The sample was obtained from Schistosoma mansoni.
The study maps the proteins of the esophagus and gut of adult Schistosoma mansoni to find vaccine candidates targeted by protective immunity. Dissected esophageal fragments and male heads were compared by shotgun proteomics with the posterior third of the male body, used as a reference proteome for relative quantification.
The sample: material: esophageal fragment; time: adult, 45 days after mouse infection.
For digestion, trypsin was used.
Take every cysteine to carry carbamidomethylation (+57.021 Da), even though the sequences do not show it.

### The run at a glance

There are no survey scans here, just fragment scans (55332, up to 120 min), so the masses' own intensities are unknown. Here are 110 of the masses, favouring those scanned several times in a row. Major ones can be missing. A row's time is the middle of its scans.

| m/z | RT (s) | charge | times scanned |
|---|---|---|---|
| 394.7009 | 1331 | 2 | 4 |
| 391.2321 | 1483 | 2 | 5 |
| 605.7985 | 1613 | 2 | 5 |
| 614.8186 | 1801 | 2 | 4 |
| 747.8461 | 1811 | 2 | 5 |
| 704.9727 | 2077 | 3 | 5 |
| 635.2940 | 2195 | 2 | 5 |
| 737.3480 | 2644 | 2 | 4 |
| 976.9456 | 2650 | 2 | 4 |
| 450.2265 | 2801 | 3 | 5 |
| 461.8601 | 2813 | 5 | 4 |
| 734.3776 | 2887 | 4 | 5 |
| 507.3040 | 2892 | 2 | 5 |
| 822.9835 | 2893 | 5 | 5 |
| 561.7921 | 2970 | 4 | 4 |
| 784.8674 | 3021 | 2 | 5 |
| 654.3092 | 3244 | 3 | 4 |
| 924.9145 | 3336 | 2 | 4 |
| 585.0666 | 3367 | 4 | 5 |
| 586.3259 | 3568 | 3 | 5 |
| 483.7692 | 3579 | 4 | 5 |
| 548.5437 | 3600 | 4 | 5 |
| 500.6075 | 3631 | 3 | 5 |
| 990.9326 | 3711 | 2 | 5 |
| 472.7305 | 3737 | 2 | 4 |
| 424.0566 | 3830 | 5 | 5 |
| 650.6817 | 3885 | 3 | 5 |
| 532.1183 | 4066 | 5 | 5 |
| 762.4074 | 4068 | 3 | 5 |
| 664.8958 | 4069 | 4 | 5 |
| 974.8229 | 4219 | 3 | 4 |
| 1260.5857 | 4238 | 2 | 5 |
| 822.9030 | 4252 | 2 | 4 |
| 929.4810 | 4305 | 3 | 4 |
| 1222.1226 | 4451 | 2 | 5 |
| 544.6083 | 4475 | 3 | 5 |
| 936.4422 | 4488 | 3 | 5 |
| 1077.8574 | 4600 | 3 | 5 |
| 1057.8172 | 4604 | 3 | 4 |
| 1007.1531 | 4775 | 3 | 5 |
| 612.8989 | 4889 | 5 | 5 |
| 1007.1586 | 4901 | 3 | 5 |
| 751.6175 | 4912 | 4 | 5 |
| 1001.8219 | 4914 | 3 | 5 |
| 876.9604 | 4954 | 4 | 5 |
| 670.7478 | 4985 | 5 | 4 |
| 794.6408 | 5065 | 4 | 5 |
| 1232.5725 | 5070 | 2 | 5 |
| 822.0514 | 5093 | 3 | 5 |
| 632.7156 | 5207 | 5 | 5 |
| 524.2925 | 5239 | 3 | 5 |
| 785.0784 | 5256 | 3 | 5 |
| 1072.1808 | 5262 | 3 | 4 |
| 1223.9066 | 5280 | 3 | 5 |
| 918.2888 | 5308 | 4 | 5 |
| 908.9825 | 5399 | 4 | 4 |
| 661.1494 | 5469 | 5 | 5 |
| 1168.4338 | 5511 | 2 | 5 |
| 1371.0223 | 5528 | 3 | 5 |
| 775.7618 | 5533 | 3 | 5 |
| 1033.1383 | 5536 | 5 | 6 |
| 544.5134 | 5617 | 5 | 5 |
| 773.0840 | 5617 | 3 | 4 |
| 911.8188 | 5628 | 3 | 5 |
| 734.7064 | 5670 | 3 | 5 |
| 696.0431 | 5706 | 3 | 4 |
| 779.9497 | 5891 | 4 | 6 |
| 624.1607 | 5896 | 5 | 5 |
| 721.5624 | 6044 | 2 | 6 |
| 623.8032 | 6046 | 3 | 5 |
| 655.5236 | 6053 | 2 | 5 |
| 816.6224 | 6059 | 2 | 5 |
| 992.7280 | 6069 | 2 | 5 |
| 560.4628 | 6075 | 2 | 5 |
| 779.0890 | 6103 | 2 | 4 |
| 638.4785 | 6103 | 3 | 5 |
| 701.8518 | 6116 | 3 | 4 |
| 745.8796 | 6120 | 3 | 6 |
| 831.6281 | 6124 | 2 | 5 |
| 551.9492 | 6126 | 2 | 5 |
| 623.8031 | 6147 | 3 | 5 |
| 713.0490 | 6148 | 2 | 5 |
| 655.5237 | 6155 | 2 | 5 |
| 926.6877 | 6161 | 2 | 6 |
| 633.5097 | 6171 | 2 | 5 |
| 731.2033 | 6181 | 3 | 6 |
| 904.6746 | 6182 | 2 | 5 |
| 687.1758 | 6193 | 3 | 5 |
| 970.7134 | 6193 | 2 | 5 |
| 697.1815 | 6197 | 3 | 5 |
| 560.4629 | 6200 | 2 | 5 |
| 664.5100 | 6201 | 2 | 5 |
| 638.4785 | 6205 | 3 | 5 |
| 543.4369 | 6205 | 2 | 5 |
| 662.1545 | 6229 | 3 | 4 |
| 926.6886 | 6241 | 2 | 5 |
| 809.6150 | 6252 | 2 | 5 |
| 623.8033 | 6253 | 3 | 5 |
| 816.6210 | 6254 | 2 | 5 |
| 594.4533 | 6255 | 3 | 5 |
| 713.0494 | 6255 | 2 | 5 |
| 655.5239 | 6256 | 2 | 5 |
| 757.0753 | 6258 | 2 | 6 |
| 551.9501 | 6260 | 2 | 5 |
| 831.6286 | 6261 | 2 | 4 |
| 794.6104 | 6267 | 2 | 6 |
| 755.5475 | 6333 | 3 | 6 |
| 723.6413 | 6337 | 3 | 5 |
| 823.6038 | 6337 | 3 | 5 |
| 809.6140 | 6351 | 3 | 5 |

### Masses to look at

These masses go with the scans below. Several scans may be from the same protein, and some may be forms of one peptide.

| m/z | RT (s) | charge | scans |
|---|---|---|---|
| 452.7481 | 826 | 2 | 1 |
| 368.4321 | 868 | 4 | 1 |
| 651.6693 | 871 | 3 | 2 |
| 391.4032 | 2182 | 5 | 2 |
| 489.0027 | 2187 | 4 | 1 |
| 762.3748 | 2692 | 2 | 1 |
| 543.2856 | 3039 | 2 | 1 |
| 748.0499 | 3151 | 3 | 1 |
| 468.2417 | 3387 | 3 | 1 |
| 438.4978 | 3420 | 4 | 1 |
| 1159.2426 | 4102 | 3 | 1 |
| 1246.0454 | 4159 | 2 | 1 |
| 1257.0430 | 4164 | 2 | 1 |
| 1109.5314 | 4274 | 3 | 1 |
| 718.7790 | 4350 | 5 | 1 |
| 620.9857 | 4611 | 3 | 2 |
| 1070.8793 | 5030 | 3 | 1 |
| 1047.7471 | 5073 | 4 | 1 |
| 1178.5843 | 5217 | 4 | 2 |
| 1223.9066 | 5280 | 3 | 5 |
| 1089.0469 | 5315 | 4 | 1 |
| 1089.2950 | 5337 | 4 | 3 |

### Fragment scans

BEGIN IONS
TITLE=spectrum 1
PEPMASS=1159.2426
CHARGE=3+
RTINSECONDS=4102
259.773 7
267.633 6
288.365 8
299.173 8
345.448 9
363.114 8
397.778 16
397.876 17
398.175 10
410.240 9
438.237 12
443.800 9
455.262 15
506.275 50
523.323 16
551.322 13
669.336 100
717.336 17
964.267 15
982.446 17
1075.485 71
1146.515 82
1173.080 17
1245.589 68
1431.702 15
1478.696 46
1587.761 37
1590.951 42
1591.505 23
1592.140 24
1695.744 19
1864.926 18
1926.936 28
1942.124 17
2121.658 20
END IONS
Potential peptides: {"ANLVGIPQGQMPSGAQPNQGTAIVAGYADYPFSR": "90%"}
Peak annotations:
299.173  b3
438.237  b5-NH3
455.262  b5
506.275  y4
551.322  b6-NH3
669.336  y5
1075.485  y9
1146.515  y10
1245.589  y11
1926.936  y18

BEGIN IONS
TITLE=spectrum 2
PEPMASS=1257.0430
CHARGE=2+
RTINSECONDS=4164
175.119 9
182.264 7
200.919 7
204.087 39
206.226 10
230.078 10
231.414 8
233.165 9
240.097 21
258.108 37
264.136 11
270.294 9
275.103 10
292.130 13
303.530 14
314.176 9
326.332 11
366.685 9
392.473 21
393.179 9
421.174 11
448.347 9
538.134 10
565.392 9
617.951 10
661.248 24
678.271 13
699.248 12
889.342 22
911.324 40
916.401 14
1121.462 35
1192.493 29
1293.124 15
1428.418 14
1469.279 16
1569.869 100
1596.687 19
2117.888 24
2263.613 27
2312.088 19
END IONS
Potential peptides: {"QYEQEIQMAAEAPLPDEGDEDL, carrying a sodium ion in place of a proton (+21.982 Da) at an undetermined site": "40%", "other": "60%"}
Peak annotations:
264.136  a2
275.103  b2-NH3
292.130  b2
393.179  a3
421.174  b3
661.248  b5-NH3
678.271  b5
699.248  y6
911.324  y8
1121.462  y10
1192.493  y11

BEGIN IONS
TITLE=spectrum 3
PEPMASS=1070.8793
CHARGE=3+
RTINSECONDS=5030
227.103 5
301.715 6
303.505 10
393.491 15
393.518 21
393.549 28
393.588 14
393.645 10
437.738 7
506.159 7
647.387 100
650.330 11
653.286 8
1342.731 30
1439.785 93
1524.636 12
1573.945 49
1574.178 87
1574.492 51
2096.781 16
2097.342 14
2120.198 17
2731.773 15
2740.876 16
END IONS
Potential peptides: {"LVGDPNLEFVEMPAMQPPEIQIDPYLVR": "60%", "other": "40%"}
Peak annotations:
647.387  y5
1342.731  y11
1439.785  y12

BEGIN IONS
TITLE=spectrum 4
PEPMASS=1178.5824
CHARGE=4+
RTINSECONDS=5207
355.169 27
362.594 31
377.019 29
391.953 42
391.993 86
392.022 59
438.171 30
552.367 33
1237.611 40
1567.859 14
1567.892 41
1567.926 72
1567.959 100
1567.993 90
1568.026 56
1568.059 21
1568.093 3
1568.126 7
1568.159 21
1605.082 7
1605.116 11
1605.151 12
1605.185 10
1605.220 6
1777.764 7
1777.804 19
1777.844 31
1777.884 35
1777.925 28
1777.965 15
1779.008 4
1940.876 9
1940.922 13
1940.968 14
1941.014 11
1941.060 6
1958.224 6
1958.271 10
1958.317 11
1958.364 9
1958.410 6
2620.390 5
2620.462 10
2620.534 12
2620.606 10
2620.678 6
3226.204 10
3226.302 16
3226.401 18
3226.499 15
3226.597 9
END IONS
Potential peptides: {"NTHFVTQWVNYADNNILPSVATWVYPCLGITQFNKQNTEK": "60%", "other": "40%"}
Peak annotations:
1237.611  y10
1777.884  y15
1940.968  y16

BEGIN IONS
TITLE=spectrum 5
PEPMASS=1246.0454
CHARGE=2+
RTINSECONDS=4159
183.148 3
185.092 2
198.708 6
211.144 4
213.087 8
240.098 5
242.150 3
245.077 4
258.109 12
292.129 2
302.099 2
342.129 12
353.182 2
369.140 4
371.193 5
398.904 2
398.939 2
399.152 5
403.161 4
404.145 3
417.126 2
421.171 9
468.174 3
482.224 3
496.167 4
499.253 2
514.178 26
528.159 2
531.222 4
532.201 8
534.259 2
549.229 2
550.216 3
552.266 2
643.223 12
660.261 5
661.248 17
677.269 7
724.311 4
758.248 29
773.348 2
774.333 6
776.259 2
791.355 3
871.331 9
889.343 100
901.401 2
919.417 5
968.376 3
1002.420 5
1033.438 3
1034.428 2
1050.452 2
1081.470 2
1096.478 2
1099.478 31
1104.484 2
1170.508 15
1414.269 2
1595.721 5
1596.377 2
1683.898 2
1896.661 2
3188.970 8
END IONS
Potential peptides: {"QYEQEIQMAAEAPLPDEGDEDL": "99%"}
Peak annotations:
183.148  int PL-CO
185.092  int PD-CO
211.144  int PL
213.087  int PD
240.098  int EQ-H2O
242.150  int IQ
245.077  int DE
258.109  int EQ
292.129  b2
302.099  int DEG
342.129  int PDE
353.182  int QEI-H2O
371.193  int QEI
399.152  int PDEG
403.161  b3-H2O
404.145  b3-NH3
417.126  int DEGD
421.171  b3
499.253  int QEIQ
514.178  int PDEGD
531.222  b4-H2O
532.201  b4-NH3
549.229  b4
550.216  int YEQE
552.266  int PLPDE
643.223  int PDEGDE
660.261  b5-H2O
661.248  b5-NH3
677.269  y6
773.348  b6-H2O
774.333  b6-NH3
791.355  b6
871.331  y8-H2O
889.343  y8
901.401  b7-H2O
919.417  b7
1002.420  y9
1033.438  b8-NH3
1050.452  b8
1081.470  y10-H2O
1099.478  y10
1170.508  y11

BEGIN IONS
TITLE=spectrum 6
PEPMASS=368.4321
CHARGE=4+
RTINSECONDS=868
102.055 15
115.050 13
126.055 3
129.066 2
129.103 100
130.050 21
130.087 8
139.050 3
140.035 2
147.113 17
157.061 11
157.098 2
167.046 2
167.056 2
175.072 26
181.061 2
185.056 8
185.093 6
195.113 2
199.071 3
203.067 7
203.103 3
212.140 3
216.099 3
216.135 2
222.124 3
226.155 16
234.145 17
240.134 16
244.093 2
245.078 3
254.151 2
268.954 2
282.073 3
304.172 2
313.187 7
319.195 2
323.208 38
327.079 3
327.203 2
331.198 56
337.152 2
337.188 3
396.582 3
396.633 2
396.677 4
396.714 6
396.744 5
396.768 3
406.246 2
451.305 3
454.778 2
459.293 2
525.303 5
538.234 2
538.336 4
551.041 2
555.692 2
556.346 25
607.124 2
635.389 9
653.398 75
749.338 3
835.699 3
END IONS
Potential peptides: {"DSNEDEKPPKPSK": "99%"}
Peak annotations:
102.055  immonium E
129.103  y1-H2O
130.087  y1-NH3
147.113  y1
157.098  y3-H2O(2+)
175.072  a2
185.056  b2-H2O
185.093  int PS
195.113  int PP
203.067  b2
216.099  int NE-CO
216.135  y2-H2O
226.155  int KP
234.145  y2
244.093  int NE
245.078  int ED
313.187  y3-H2O
323.208  int KPP
327.203  y6(2+)
331.198  y3
451.305  int KPPK
459.293  y4
538.336  y5-H2O
556.346  y5
635.389  y6-H2O
653.398  y6

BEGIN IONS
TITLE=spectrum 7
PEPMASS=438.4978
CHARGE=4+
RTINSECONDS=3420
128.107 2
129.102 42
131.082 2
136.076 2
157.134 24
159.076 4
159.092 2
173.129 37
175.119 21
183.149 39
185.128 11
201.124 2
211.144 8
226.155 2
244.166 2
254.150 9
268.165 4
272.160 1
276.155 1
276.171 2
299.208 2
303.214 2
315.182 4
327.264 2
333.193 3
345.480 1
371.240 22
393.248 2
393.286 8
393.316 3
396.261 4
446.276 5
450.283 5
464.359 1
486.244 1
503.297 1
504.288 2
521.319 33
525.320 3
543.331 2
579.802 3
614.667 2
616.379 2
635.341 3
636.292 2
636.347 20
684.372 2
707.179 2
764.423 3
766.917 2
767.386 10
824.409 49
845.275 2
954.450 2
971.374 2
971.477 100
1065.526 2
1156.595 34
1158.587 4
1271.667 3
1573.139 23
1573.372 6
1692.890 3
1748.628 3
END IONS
Potential peptides: {"LASLPLGKFGMDAFKR": "99%"}
Peak annotations:
131.082  int AS-CO
157.134  a2
159.076  int AS
173.129  int SL-CO
175.119  y1
183.149  int LP-CO
185.128  b2
201.124  int SL
211.144  int LP
244.166  a3
254.150  b3-H2O
268.165  int PLG
272.160  b3
276.171  int KF
299.208  int LGK
303.214  y2
333.193  int GKF
396.261  int PLGK
446.276  int LGKF
450.283  y3
486.244  y8(2+)
504.288  y4-NH3
521.319  y4
543.331  int PLGKF
635.341  y11(2+)
636.347  y5
767.386  y6
824.409  y7
954.450  y8-NH3
971.477  y8
1156.595  y10

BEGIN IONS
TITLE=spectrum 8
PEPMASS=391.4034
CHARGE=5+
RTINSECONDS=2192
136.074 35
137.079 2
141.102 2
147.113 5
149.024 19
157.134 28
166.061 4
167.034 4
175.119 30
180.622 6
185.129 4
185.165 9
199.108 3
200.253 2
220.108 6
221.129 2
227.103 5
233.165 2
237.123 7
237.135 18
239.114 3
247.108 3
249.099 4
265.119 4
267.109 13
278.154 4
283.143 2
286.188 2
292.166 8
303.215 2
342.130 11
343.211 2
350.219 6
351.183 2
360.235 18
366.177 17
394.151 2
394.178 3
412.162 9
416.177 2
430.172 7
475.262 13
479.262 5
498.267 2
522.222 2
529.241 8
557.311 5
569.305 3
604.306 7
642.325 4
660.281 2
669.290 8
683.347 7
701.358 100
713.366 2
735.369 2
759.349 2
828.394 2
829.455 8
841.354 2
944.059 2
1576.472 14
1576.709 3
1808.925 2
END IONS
Potential peptides: {"ALVHEYFTYKPEDGKR": "99%"}
Peak annotations:
136.074  immonium Y
137.079  immonium Y+i
157.134  a2
175.119  y1
180.622  y3(2+)
185.129  b2
199.108  int PE-CO
227.103  int PE
237.123  int TY-CO
237.135  int VH
239.114  int HE-CO
247.108  int TY-H2O
249.099  int HE-H2O
265.119  int TY
267.109  int HE
286.188  y2-NH3
292.166  int YK
303.215  y2
342.130  int PED
343.211  y3-NH3
350.219  int LVH
351.183  y6(2+)
360.235  y3
366.177  int VHE
412.162  int HEY-H2O
430.172  int HEY
475.262  y4
479.262  int LVHE
529.241  int VHEY
604.306  y5
683.347  y6-H2O
701.358  y6
713.366  b6
829.455  y7

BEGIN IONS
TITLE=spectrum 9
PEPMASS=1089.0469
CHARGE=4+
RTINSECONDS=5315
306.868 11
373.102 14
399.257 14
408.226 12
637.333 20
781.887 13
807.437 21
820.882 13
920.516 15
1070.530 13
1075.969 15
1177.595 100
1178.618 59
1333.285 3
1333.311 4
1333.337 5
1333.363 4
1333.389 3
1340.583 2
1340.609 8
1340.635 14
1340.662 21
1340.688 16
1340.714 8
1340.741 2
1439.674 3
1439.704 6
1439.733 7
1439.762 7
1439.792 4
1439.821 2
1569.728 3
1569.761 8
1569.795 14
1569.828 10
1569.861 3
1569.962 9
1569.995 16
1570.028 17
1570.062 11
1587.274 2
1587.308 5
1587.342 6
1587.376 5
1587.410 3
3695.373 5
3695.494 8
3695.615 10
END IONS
Potential peptides: {"GGKNTHFVTQWVNYADNNILPSVATWVYPCLGITQFNK": "60%", "other": "40%"}
Peak annotations:
408.226  y3
637.333  y5
807.437  y7
920.516  y8
1070.530  b10
1177.595  y10
1340.662  y11
1439.733  y12

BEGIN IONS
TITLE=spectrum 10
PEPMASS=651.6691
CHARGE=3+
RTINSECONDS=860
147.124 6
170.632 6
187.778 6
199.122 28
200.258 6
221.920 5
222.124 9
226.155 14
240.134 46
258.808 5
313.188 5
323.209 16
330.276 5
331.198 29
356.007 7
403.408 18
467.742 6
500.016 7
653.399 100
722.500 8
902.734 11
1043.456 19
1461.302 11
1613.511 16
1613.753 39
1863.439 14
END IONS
Potential peptides: {"EKPKDSNEDEKPPKPSK": "60%", "other": "40%"}
Peak annotations:
226.155  int KP
240.134  b2-H2O
313.188  y3-H2O
323.209  int KPP
331.198  y3
653.399  y6
1043.456  b9

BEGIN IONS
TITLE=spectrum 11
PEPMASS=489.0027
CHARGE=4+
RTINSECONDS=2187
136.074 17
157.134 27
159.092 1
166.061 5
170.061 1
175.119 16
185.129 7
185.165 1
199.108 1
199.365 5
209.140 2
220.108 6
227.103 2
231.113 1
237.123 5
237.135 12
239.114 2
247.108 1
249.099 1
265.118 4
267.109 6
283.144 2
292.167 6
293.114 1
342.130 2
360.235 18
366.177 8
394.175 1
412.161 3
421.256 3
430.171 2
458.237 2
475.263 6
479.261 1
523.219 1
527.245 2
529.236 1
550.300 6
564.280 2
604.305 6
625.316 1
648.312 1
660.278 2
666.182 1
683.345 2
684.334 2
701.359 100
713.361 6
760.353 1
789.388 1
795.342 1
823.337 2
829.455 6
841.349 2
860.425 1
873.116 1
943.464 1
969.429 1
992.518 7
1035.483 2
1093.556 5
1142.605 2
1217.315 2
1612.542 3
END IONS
Same neutral mass as scan 8, at another charge and at about the same time. Shared peaks include scan 8's b2, b6, y1, y3, y4, y5, y6 and y7.
Potential peptides: {"ALVHEYFTYKPEDGKR": "99%"}
Peak annotations:
136.074  immonium Y
157.134  a2
159.092  y4(3+)
175.119  y1
185.129  b2
199.108  int PE-CO
209.140  int VH-CO
227.103  int PE
237.123  int TY-CO
237.135  int VH
239.114  int HE-CO
247.108  int TY-H2O
249.099  int HE-H2O
265.118  int TY
267.109  int HE
292.167  int YK
293.114  int EY
342.130  int PED
360.235  y3
366.177  int VHE
412.161  int HEY-H2O
421.256  b4
430.171  int HEY
458.237  y4-NH3
475.263  y4
479.261  int LVHE
527.245  int PEDGK
550.300  b5
604.305  y5
683.345  y6-H2O
684.334  y6-NH3
701.359  y6
713.361  b6
829.455  y7
860.425  b7
943.464  b8-H2O
992.518  y8
1093.556  y9

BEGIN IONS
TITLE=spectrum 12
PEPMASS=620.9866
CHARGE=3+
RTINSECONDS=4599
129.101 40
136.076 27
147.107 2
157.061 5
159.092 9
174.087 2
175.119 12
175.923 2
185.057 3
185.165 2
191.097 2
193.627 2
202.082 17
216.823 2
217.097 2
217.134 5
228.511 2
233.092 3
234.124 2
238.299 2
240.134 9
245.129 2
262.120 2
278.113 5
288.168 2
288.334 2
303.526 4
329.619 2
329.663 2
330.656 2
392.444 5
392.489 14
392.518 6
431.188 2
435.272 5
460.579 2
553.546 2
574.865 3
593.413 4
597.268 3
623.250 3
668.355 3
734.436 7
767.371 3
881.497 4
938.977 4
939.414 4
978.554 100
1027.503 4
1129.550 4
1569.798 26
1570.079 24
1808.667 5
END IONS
Potential peptides: {"SNYNFEKPFLWLFR": "90%"}
Peak annotations:
136.076  immonium Y
159.092  immonium W
174.087  a2
175.119  y1
185.057  b2-NH3
202.082  b2
217.134  int PF-CO
234.124  int NF-CO
245.129  int PF
262.120  int NF
278.113  int NY
435.272  y3
734.436  y5
881.497  y6
978.554  y7

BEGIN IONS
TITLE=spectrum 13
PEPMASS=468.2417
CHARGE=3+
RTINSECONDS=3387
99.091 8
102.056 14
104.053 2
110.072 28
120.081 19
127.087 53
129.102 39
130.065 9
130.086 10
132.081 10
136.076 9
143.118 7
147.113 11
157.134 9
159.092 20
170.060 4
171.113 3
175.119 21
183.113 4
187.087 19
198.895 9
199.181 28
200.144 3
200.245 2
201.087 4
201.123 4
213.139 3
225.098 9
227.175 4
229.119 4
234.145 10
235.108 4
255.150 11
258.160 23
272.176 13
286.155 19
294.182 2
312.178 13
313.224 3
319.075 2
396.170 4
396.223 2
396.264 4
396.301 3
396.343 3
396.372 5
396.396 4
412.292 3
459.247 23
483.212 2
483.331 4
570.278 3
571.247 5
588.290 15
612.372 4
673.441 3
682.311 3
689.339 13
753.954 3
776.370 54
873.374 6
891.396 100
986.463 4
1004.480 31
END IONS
Potential peptides: {"VWLLDSTEFHR": "99%"}
Peak annotations:
102.056  immonium E
110.072  immonium H
120.081  immonium F
159.092  immonium W
175.119  y1
199.181  int LL-CO
201.123  int LD-CO
227.175  int LL
229.119  int LD
258.160  a2
286.155  b2
312.178  y2
459.247  y3
570.278  y4-H2O
588.290  y4
689.339  y5
776.370  y6
891.396  y7
986.463  y8-H2O
1004.480  y8

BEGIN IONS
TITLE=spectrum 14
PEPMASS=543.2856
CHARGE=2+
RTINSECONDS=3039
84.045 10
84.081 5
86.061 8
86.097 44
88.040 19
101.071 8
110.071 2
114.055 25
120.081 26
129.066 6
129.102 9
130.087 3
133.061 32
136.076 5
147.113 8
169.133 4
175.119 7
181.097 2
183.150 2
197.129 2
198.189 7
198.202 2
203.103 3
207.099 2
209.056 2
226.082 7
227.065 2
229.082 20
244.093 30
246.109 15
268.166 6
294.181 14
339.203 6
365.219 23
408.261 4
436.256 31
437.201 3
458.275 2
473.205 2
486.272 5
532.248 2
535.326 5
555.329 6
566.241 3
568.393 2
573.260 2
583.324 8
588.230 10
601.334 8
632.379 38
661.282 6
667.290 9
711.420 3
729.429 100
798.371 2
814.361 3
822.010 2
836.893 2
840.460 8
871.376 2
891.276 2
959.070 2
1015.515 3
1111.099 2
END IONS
Potential peptides: {"(+42.01)-ADQPPVAAFK": "99%"}
Peak annotations:
84.045  immonium Q-NH3
84.081  immonium K-NH3
86.061  a1
88.040  immonium D
101.071  immonium Q
114.055  b1
120.081  immonium F
129.102  y1-H2O
130.087  y1-NH3
147.113  y1
169.133  int PV-CO
197.129  int PV
229.082  b2
244.093  int DQ
268.166  y5(2+)
294.181  y2
339.203  int PVAA
365.219  y3
436.256  y4
486.272  int PVAAF
535.326  y5
583.324  int PPVAAF
632.379  y6
729.429  y7
840.460  y8-NH3

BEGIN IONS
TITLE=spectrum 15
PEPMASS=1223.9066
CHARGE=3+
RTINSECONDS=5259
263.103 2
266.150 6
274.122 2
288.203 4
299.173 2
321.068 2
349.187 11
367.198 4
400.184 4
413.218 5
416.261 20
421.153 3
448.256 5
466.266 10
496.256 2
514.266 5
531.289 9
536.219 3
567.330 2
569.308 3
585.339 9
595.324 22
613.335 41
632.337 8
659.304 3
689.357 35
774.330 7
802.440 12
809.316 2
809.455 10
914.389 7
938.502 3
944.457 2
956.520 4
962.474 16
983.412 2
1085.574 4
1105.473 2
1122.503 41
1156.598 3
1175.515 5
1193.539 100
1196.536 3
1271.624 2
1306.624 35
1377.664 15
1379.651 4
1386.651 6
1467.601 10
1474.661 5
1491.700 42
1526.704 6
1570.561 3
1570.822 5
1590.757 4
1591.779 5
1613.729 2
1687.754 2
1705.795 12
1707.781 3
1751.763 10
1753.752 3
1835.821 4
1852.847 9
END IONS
Potential peptides: {"FPPATVPVFEADDGTCLFDVNAIACCLGTDQLR": "99%"}
Peak annotations:
263.103  int FD
266.150  y4(2+)
274.122  int CL
288.203  y2
299.173  int NAI
321.068  int CC
367.198  int PPAT
400.184  int DVNA
413.218  b4
416.261  y3
466.266  int PPATV
496.256  b5-H2O
514.266  b5
531.289  y4
536.219  int CLFD
585.339  a6
595.324  b6-H2O
613.335  b6
632.337  y5
659.304  int PVFEAD
689.357  y6
802.440  y7
809.455  b8
938.502  b9-H2O
944.457  y8-H2O
956.520  b9
962.474  y8
1085.574  b10
1105.473  y9-NH3
1122.503  y9
1156.598  b11
1175.515  y10-H2O
1193.539  y10
1271.624  b12
1306.624  y11
1377.664  y12
1386.651  b13
1474.661  y13-NH3
1491.700  y13
1526.704  b15-H2O
1590.757  y14
1705.795  y15
1835.821  y16-NH3
1852.847  y16

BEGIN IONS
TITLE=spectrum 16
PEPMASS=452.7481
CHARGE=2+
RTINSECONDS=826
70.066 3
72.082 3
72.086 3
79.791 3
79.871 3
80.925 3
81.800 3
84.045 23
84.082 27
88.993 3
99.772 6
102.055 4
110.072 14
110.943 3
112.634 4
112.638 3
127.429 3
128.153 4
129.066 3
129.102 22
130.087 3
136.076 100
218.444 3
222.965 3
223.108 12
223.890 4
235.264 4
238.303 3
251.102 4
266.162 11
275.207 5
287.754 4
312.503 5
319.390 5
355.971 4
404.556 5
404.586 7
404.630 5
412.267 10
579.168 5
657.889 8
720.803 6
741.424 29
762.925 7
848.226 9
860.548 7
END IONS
Potential peptides: {"YSELHKK": "95%"}
Peak annotations:
84.045  immonium E-H2O
84.082  immonium K-NH3
102.055  immonium E
110.072  immonium H
129.102  y1-H2O
130.087  y1-NH3
136.076  immonium Y
223.108  a2
251.102  b2
266.162  int HK
275.207  y2
412.267  y3
741.424  y6

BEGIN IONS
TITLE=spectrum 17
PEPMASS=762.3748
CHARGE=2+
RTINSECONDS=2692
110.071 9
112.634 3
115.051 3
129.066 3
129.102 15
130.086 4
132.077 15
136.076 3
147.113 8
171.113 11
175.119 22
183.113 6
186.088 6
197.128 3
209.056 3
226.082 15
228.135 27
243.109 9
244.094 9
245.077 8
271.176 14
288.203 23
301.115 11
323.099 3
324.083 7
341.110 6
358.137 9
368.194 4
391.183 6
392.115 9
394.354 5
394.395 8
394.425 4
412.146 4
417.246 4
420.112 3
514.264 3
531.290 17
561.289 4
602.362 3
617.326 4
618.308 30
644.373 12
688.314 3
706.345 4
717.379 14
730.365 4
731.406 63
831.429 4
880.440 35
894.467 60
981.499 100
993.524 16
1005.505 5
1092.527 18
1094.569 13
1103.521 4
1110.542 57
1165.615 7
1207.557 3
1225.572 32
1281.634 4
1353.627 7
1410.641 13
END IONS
Potential peptides: {"LGGADESYSINEIR": "99%"}
Peak annotations:
115.051  int GG
129.066  int GA
136.076  immonium Y
171.113  b2
175.119  y1
186.088  int GGA
226.082  int NE-H2O
228.135  b3
244.094  int NE
245.077  int DE
271.176  y2-NH3
288.203  y2
301.115  int GGAD
417.246  y3
514.264  y4-NH3
531.290  y4
644.373  y5
731.406  y6
894.467  y7
981.499  y8
1092.527  y9-H2O
1110.542  y9
1207.557  y10-H2O
1225.572  y10
1353.627  y12
1410.641  y13

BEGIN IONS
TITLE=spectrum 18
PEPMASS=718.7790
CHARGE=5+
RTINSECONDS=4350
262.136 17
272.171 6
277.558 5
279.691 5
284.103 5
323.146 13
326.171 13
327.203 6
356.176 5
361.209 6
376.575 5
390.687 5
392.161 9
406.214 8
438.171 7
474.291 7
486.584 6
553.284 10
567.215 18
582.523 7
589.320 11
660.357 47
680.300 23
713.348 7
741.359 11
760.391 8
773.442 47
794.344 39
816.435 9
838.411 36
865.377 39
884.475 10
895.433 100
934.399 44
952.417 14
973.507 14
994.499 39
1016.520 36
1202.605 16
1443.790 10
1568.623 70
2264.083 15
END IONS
Potential peptides: {"KSYPHVVRWYTTIANQPEVLNVVGPSTFCVK": "60%", "other": "40%"}
Peak annotations:
326.171  int PEV
327.203  int VLN
406.214  y3
553.284  y4
741.359  y6
816.435  b13(2+)
838.411  y7
895.433  y8
994.499  y9

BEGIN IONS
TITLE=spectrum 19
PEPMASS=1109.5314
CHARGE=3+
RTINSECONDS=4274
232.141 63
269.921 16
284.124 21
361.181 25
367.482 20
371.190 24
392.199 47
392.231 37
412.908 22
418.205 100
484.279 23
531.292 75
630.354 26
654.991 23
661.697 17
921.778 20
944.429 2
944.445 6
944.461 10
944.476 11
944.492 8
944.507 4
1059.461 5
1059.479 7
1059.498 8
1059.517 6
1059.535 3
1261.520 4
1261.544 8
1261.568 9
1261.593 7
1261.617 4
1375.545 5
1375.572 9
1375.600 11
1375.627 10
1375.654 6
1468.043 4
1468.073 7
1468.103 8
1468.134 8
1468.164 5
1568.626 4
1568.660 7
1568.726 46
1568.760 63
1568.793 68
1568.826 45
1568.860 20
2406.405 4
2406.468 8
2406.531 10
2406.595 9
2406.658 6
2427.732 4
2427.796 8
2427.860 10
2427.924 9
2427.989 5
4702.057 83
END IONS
Potential peptides: {"GVVDLVNNLTEPADSAENLNSDDNAEVLGEGR": "90%"}
Peak annotations:
232.141  y2
284.124  int PAD
361.181  y3
371.190  b4
418.205  y4
484.279  b5
531.292  y5
630.354  y6
944.476  y9
1059.498  y10
1261.568  y12
1375.600  y13

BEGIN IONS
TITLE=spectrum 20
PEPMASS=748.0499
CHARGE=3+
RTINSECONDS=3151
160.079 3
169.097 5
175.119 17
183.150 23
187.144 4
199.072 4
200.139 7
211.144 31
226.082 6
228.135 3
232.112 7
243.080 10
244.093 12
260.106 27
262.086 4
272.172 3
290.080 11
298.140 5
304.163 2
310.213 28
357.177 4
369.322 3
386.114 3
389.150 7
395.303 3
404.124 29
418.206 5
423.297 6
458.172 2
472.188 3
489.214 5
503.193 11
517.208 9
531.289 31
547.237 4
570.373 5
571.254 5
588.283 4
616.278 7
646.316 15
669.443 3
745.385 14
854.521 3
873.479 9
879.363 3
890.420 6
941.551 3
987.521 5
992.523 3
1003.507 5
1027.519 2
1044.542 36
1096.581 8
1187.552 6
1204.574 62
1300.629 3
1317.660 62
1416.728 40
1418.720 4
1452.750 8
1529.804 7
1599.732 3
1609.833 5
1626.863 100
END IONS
Potential peptides: {"VCENIPIVLCGNKVDIQDR": "99%"}
Peak annotations:
175.119  y1
183.150  int IP-CO
200.139  int NI-CO
211.144  int IP
226.082  int EN-H2O
228.135  int NI
232.112  a2
244.093  int EN
260.106  b2
262.086  int CE-CO
290.080  int CE
310.213  int PIV
357.177  int ENI
386.114  int CEN-H2O
389.150  b3
404.124  int CEN
418.206  y3
423.297  int IPIV
503.193  b4
517.208  int CENI
531.289  y4
588.283  a5
616.278  b5
646.316  y5
745.385  y6
873.479  y7
987.521  y8
1027.519  y9-NH3
1044.542  y9
1187.552  y10-NH3
1204.574  y10
1300.629  y11-NH3
1317.660  y11
1416.728  y12
1529.804  y13
1609.833  y14-NH3
1626.863  y14

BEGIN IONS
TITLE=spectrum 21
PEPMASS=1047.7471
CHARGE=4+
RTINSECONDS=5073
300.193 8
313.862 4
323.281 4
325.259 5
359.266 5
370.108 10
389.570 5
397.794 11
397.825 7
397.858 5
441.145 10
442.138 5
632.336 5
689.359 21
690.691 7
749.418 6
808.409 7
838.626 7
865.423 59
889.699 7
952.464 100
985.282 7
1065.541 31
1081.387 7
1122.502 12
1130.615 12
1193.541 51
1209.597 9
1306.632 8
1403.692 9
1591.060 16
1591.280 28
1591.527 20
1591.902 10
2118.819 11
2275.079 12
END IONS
Potential peptides: {"FLEKFPPATVPVFEADDGTCLFDVN(+0.98)AIACCLGTDQLR": "45%", "FLEKFPPATVPVFEADDGTCLFDVNAIACCLGTDQLR isolated at M+1": "10%", "other": "45%"}
A deamidated peptide is hard to tell from a heavier isotope of the unmodified one.
Peak annotations, assuming the first:
632.336  y5
689.359  y6
952.464  b17(2+)
1122.502  y9
1130.615  b10
1193.541  y10
1306.632  y11

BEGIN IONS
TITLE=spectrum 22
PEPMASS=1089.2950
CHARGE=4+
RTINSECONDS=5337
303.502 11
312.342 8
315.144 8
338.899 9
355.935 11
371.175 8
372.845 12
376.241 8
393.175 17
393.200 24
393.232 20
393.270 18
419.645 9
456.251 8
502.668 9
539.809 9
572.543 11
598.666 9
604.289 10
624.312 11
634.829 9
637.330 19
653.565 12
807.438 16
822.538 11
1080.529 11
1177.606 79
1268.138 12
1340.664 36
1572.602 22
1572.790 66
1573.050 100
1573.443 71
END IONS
Potential peptides: {"GGKNTHFVTQWVNYADNNILPSVATWVYPCLGITQFNK isolated at M+1": "45%", "other": "55%"}
Peak annotations:
371.175  int PCL
637.330  y5
807.438  y7
1080.529  b19(2+)
1177.606  y10
1340.664  y11

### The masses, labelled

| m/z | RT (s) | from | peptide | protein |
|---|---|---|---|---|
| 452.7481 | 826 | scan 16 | YSELHKK | Elongation factor 1-gamma, putative (G4LXB1) |
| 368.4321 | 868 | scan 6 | DSNEDEKPPKPSK | Elongation factor 1-gamma, putative (G4LXB1) |
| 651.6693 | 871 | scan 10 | EKPKDSNEDEKPPKPSK (uncertain) | Elongation factor 1-gamma, putative (G4LXB1), if the peptide is right |
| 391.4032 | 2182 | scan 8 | ALVHEYFTYKPEDGKR | Elongation factor 1-gamma, putative (G4LXB1) |
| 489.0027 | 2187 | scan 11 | ALVHEYFTYKPEDGKR | Elongation factor 1-gamma, putative (G4LXB1) |
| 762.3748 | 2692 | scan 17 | LGGADESYSINEIR | Septin-7.1 (S5YE26) |
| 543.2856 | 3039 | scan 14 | (+42.01)-ADQPPVAAFK | GTP-binding nuclear protein (G4V793) |
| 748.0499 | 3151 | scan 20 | VCENIPIVLCGNKVDIQDR | GTP-binding nuclear protein (G4V793) |
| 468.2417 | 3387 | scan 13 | VWLLDSTEFHR | BSD domain-containing protein (A0A3Q0KE07) |
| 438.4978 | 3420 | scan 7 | LASLPLGKFGMDAFKR | Elongation factor 1-gamma, putative (G4LXB1) |
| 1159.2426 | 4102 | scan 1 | ANLVGIPQGQMPSGAQPNQGTAIVAGYADYPFSR | Putative single-stranded DNA-binding protein mssp-1 (A0A3Q0KIB7) |
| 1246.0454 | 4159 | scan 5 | QYEQEIQMAAEAPLPDEGDEDL | GTP-binding nuclear protein (G4V793) |
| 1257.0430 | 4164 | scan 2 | QYEQEIQMAAEAPLPDEGDEDL, carrying a sodium ion in place of a proton (+21.982 Da) at an undetermined site (only a guess) | GTP-binding nuclear protein (G4V793), if the peptide is right |
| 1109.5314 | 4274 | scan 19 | GVVDLVNNLTEPADSAENLNSDDNAEVLGEGR | BSD domain-containing protein (A0A3Q0KE07) |
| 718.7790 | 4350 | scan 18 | KSYPHVVRWYTTIANQPEVLNVVGPSTFCVK (uncertain) | Elongation factor 1-gamma, putative (G4LXB1), if the peptide is right |
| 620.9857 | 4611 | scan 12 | SNYNFEKPFLWLFR | GTP-binding nuclear protein (G4V793) |
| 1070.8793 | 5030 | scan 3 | LVGDPNLEFVEMPAMQPPEIQIDPYLVR (uncertain) | GTP-binding nuclear protein (G4V793), if the peptide is right |
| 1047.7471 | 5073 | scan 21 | FLEKFPPATVPVFEADDGTCLFDVN(+0.98)AIACCLGTDQLR (only a guess) | Elongation factor 1-gamma, putative (G4LXB1), if the peptide is right |
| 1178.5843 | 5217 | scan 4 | NTHFVTQWVNYADNNILPSVATWVYPCLGITQFNKQNTEK (uncertain) | Elongation factor 1-gamma, putative (G4LXB1), if the peptide is right |
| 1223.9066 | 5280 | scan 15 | FPPATVPVFEADDGTCLFDVNAIACCLGTDQLR | Elongation factor 1-gamma, putative (G4LXB1) |
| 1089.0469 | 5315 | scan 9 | GGKNTHFVTQWVNYADNNILPSVATWVYPCLGITQFNK (uncertain) | Elongation factor 1-gamma, putative (G4LXB1), if the peptide is right |
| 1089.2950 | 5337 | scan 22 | GGKNTHFVTQWVNYADNNILPSVATWVYPCLGITQFNK isolated at M+1 (only a guess) | Elongation factor 1-gamma, putative (G4LXB1), if the peptide is right |

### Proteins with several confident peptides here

- Scans 5, 12, 14 and 20: 4 peptides of GTP-binding nuclear protein (G4V793). These scans cover residues 2-11, 110-128, 152-165 and 195-216 of its 216 residues. Scans 2 and 3 may belong here too.
- Scans 6, 7, 8, 11, 15 and 16: 5 peptides of Elongation factor 1-gamma, putative (G4LXB1). These scans cover residues 50-82, 216-222, 250-262, 265-280 and 395-410 of its 417 residues. Scans 4, 9, 10, 18, 21 and 22 may belong here too.
- Scans 13 and 19: 2 peptides of BSD domain-containing protein (A0A3Q0KE07). These scans cover residues 8-39 and 398-408 of its 691 residues.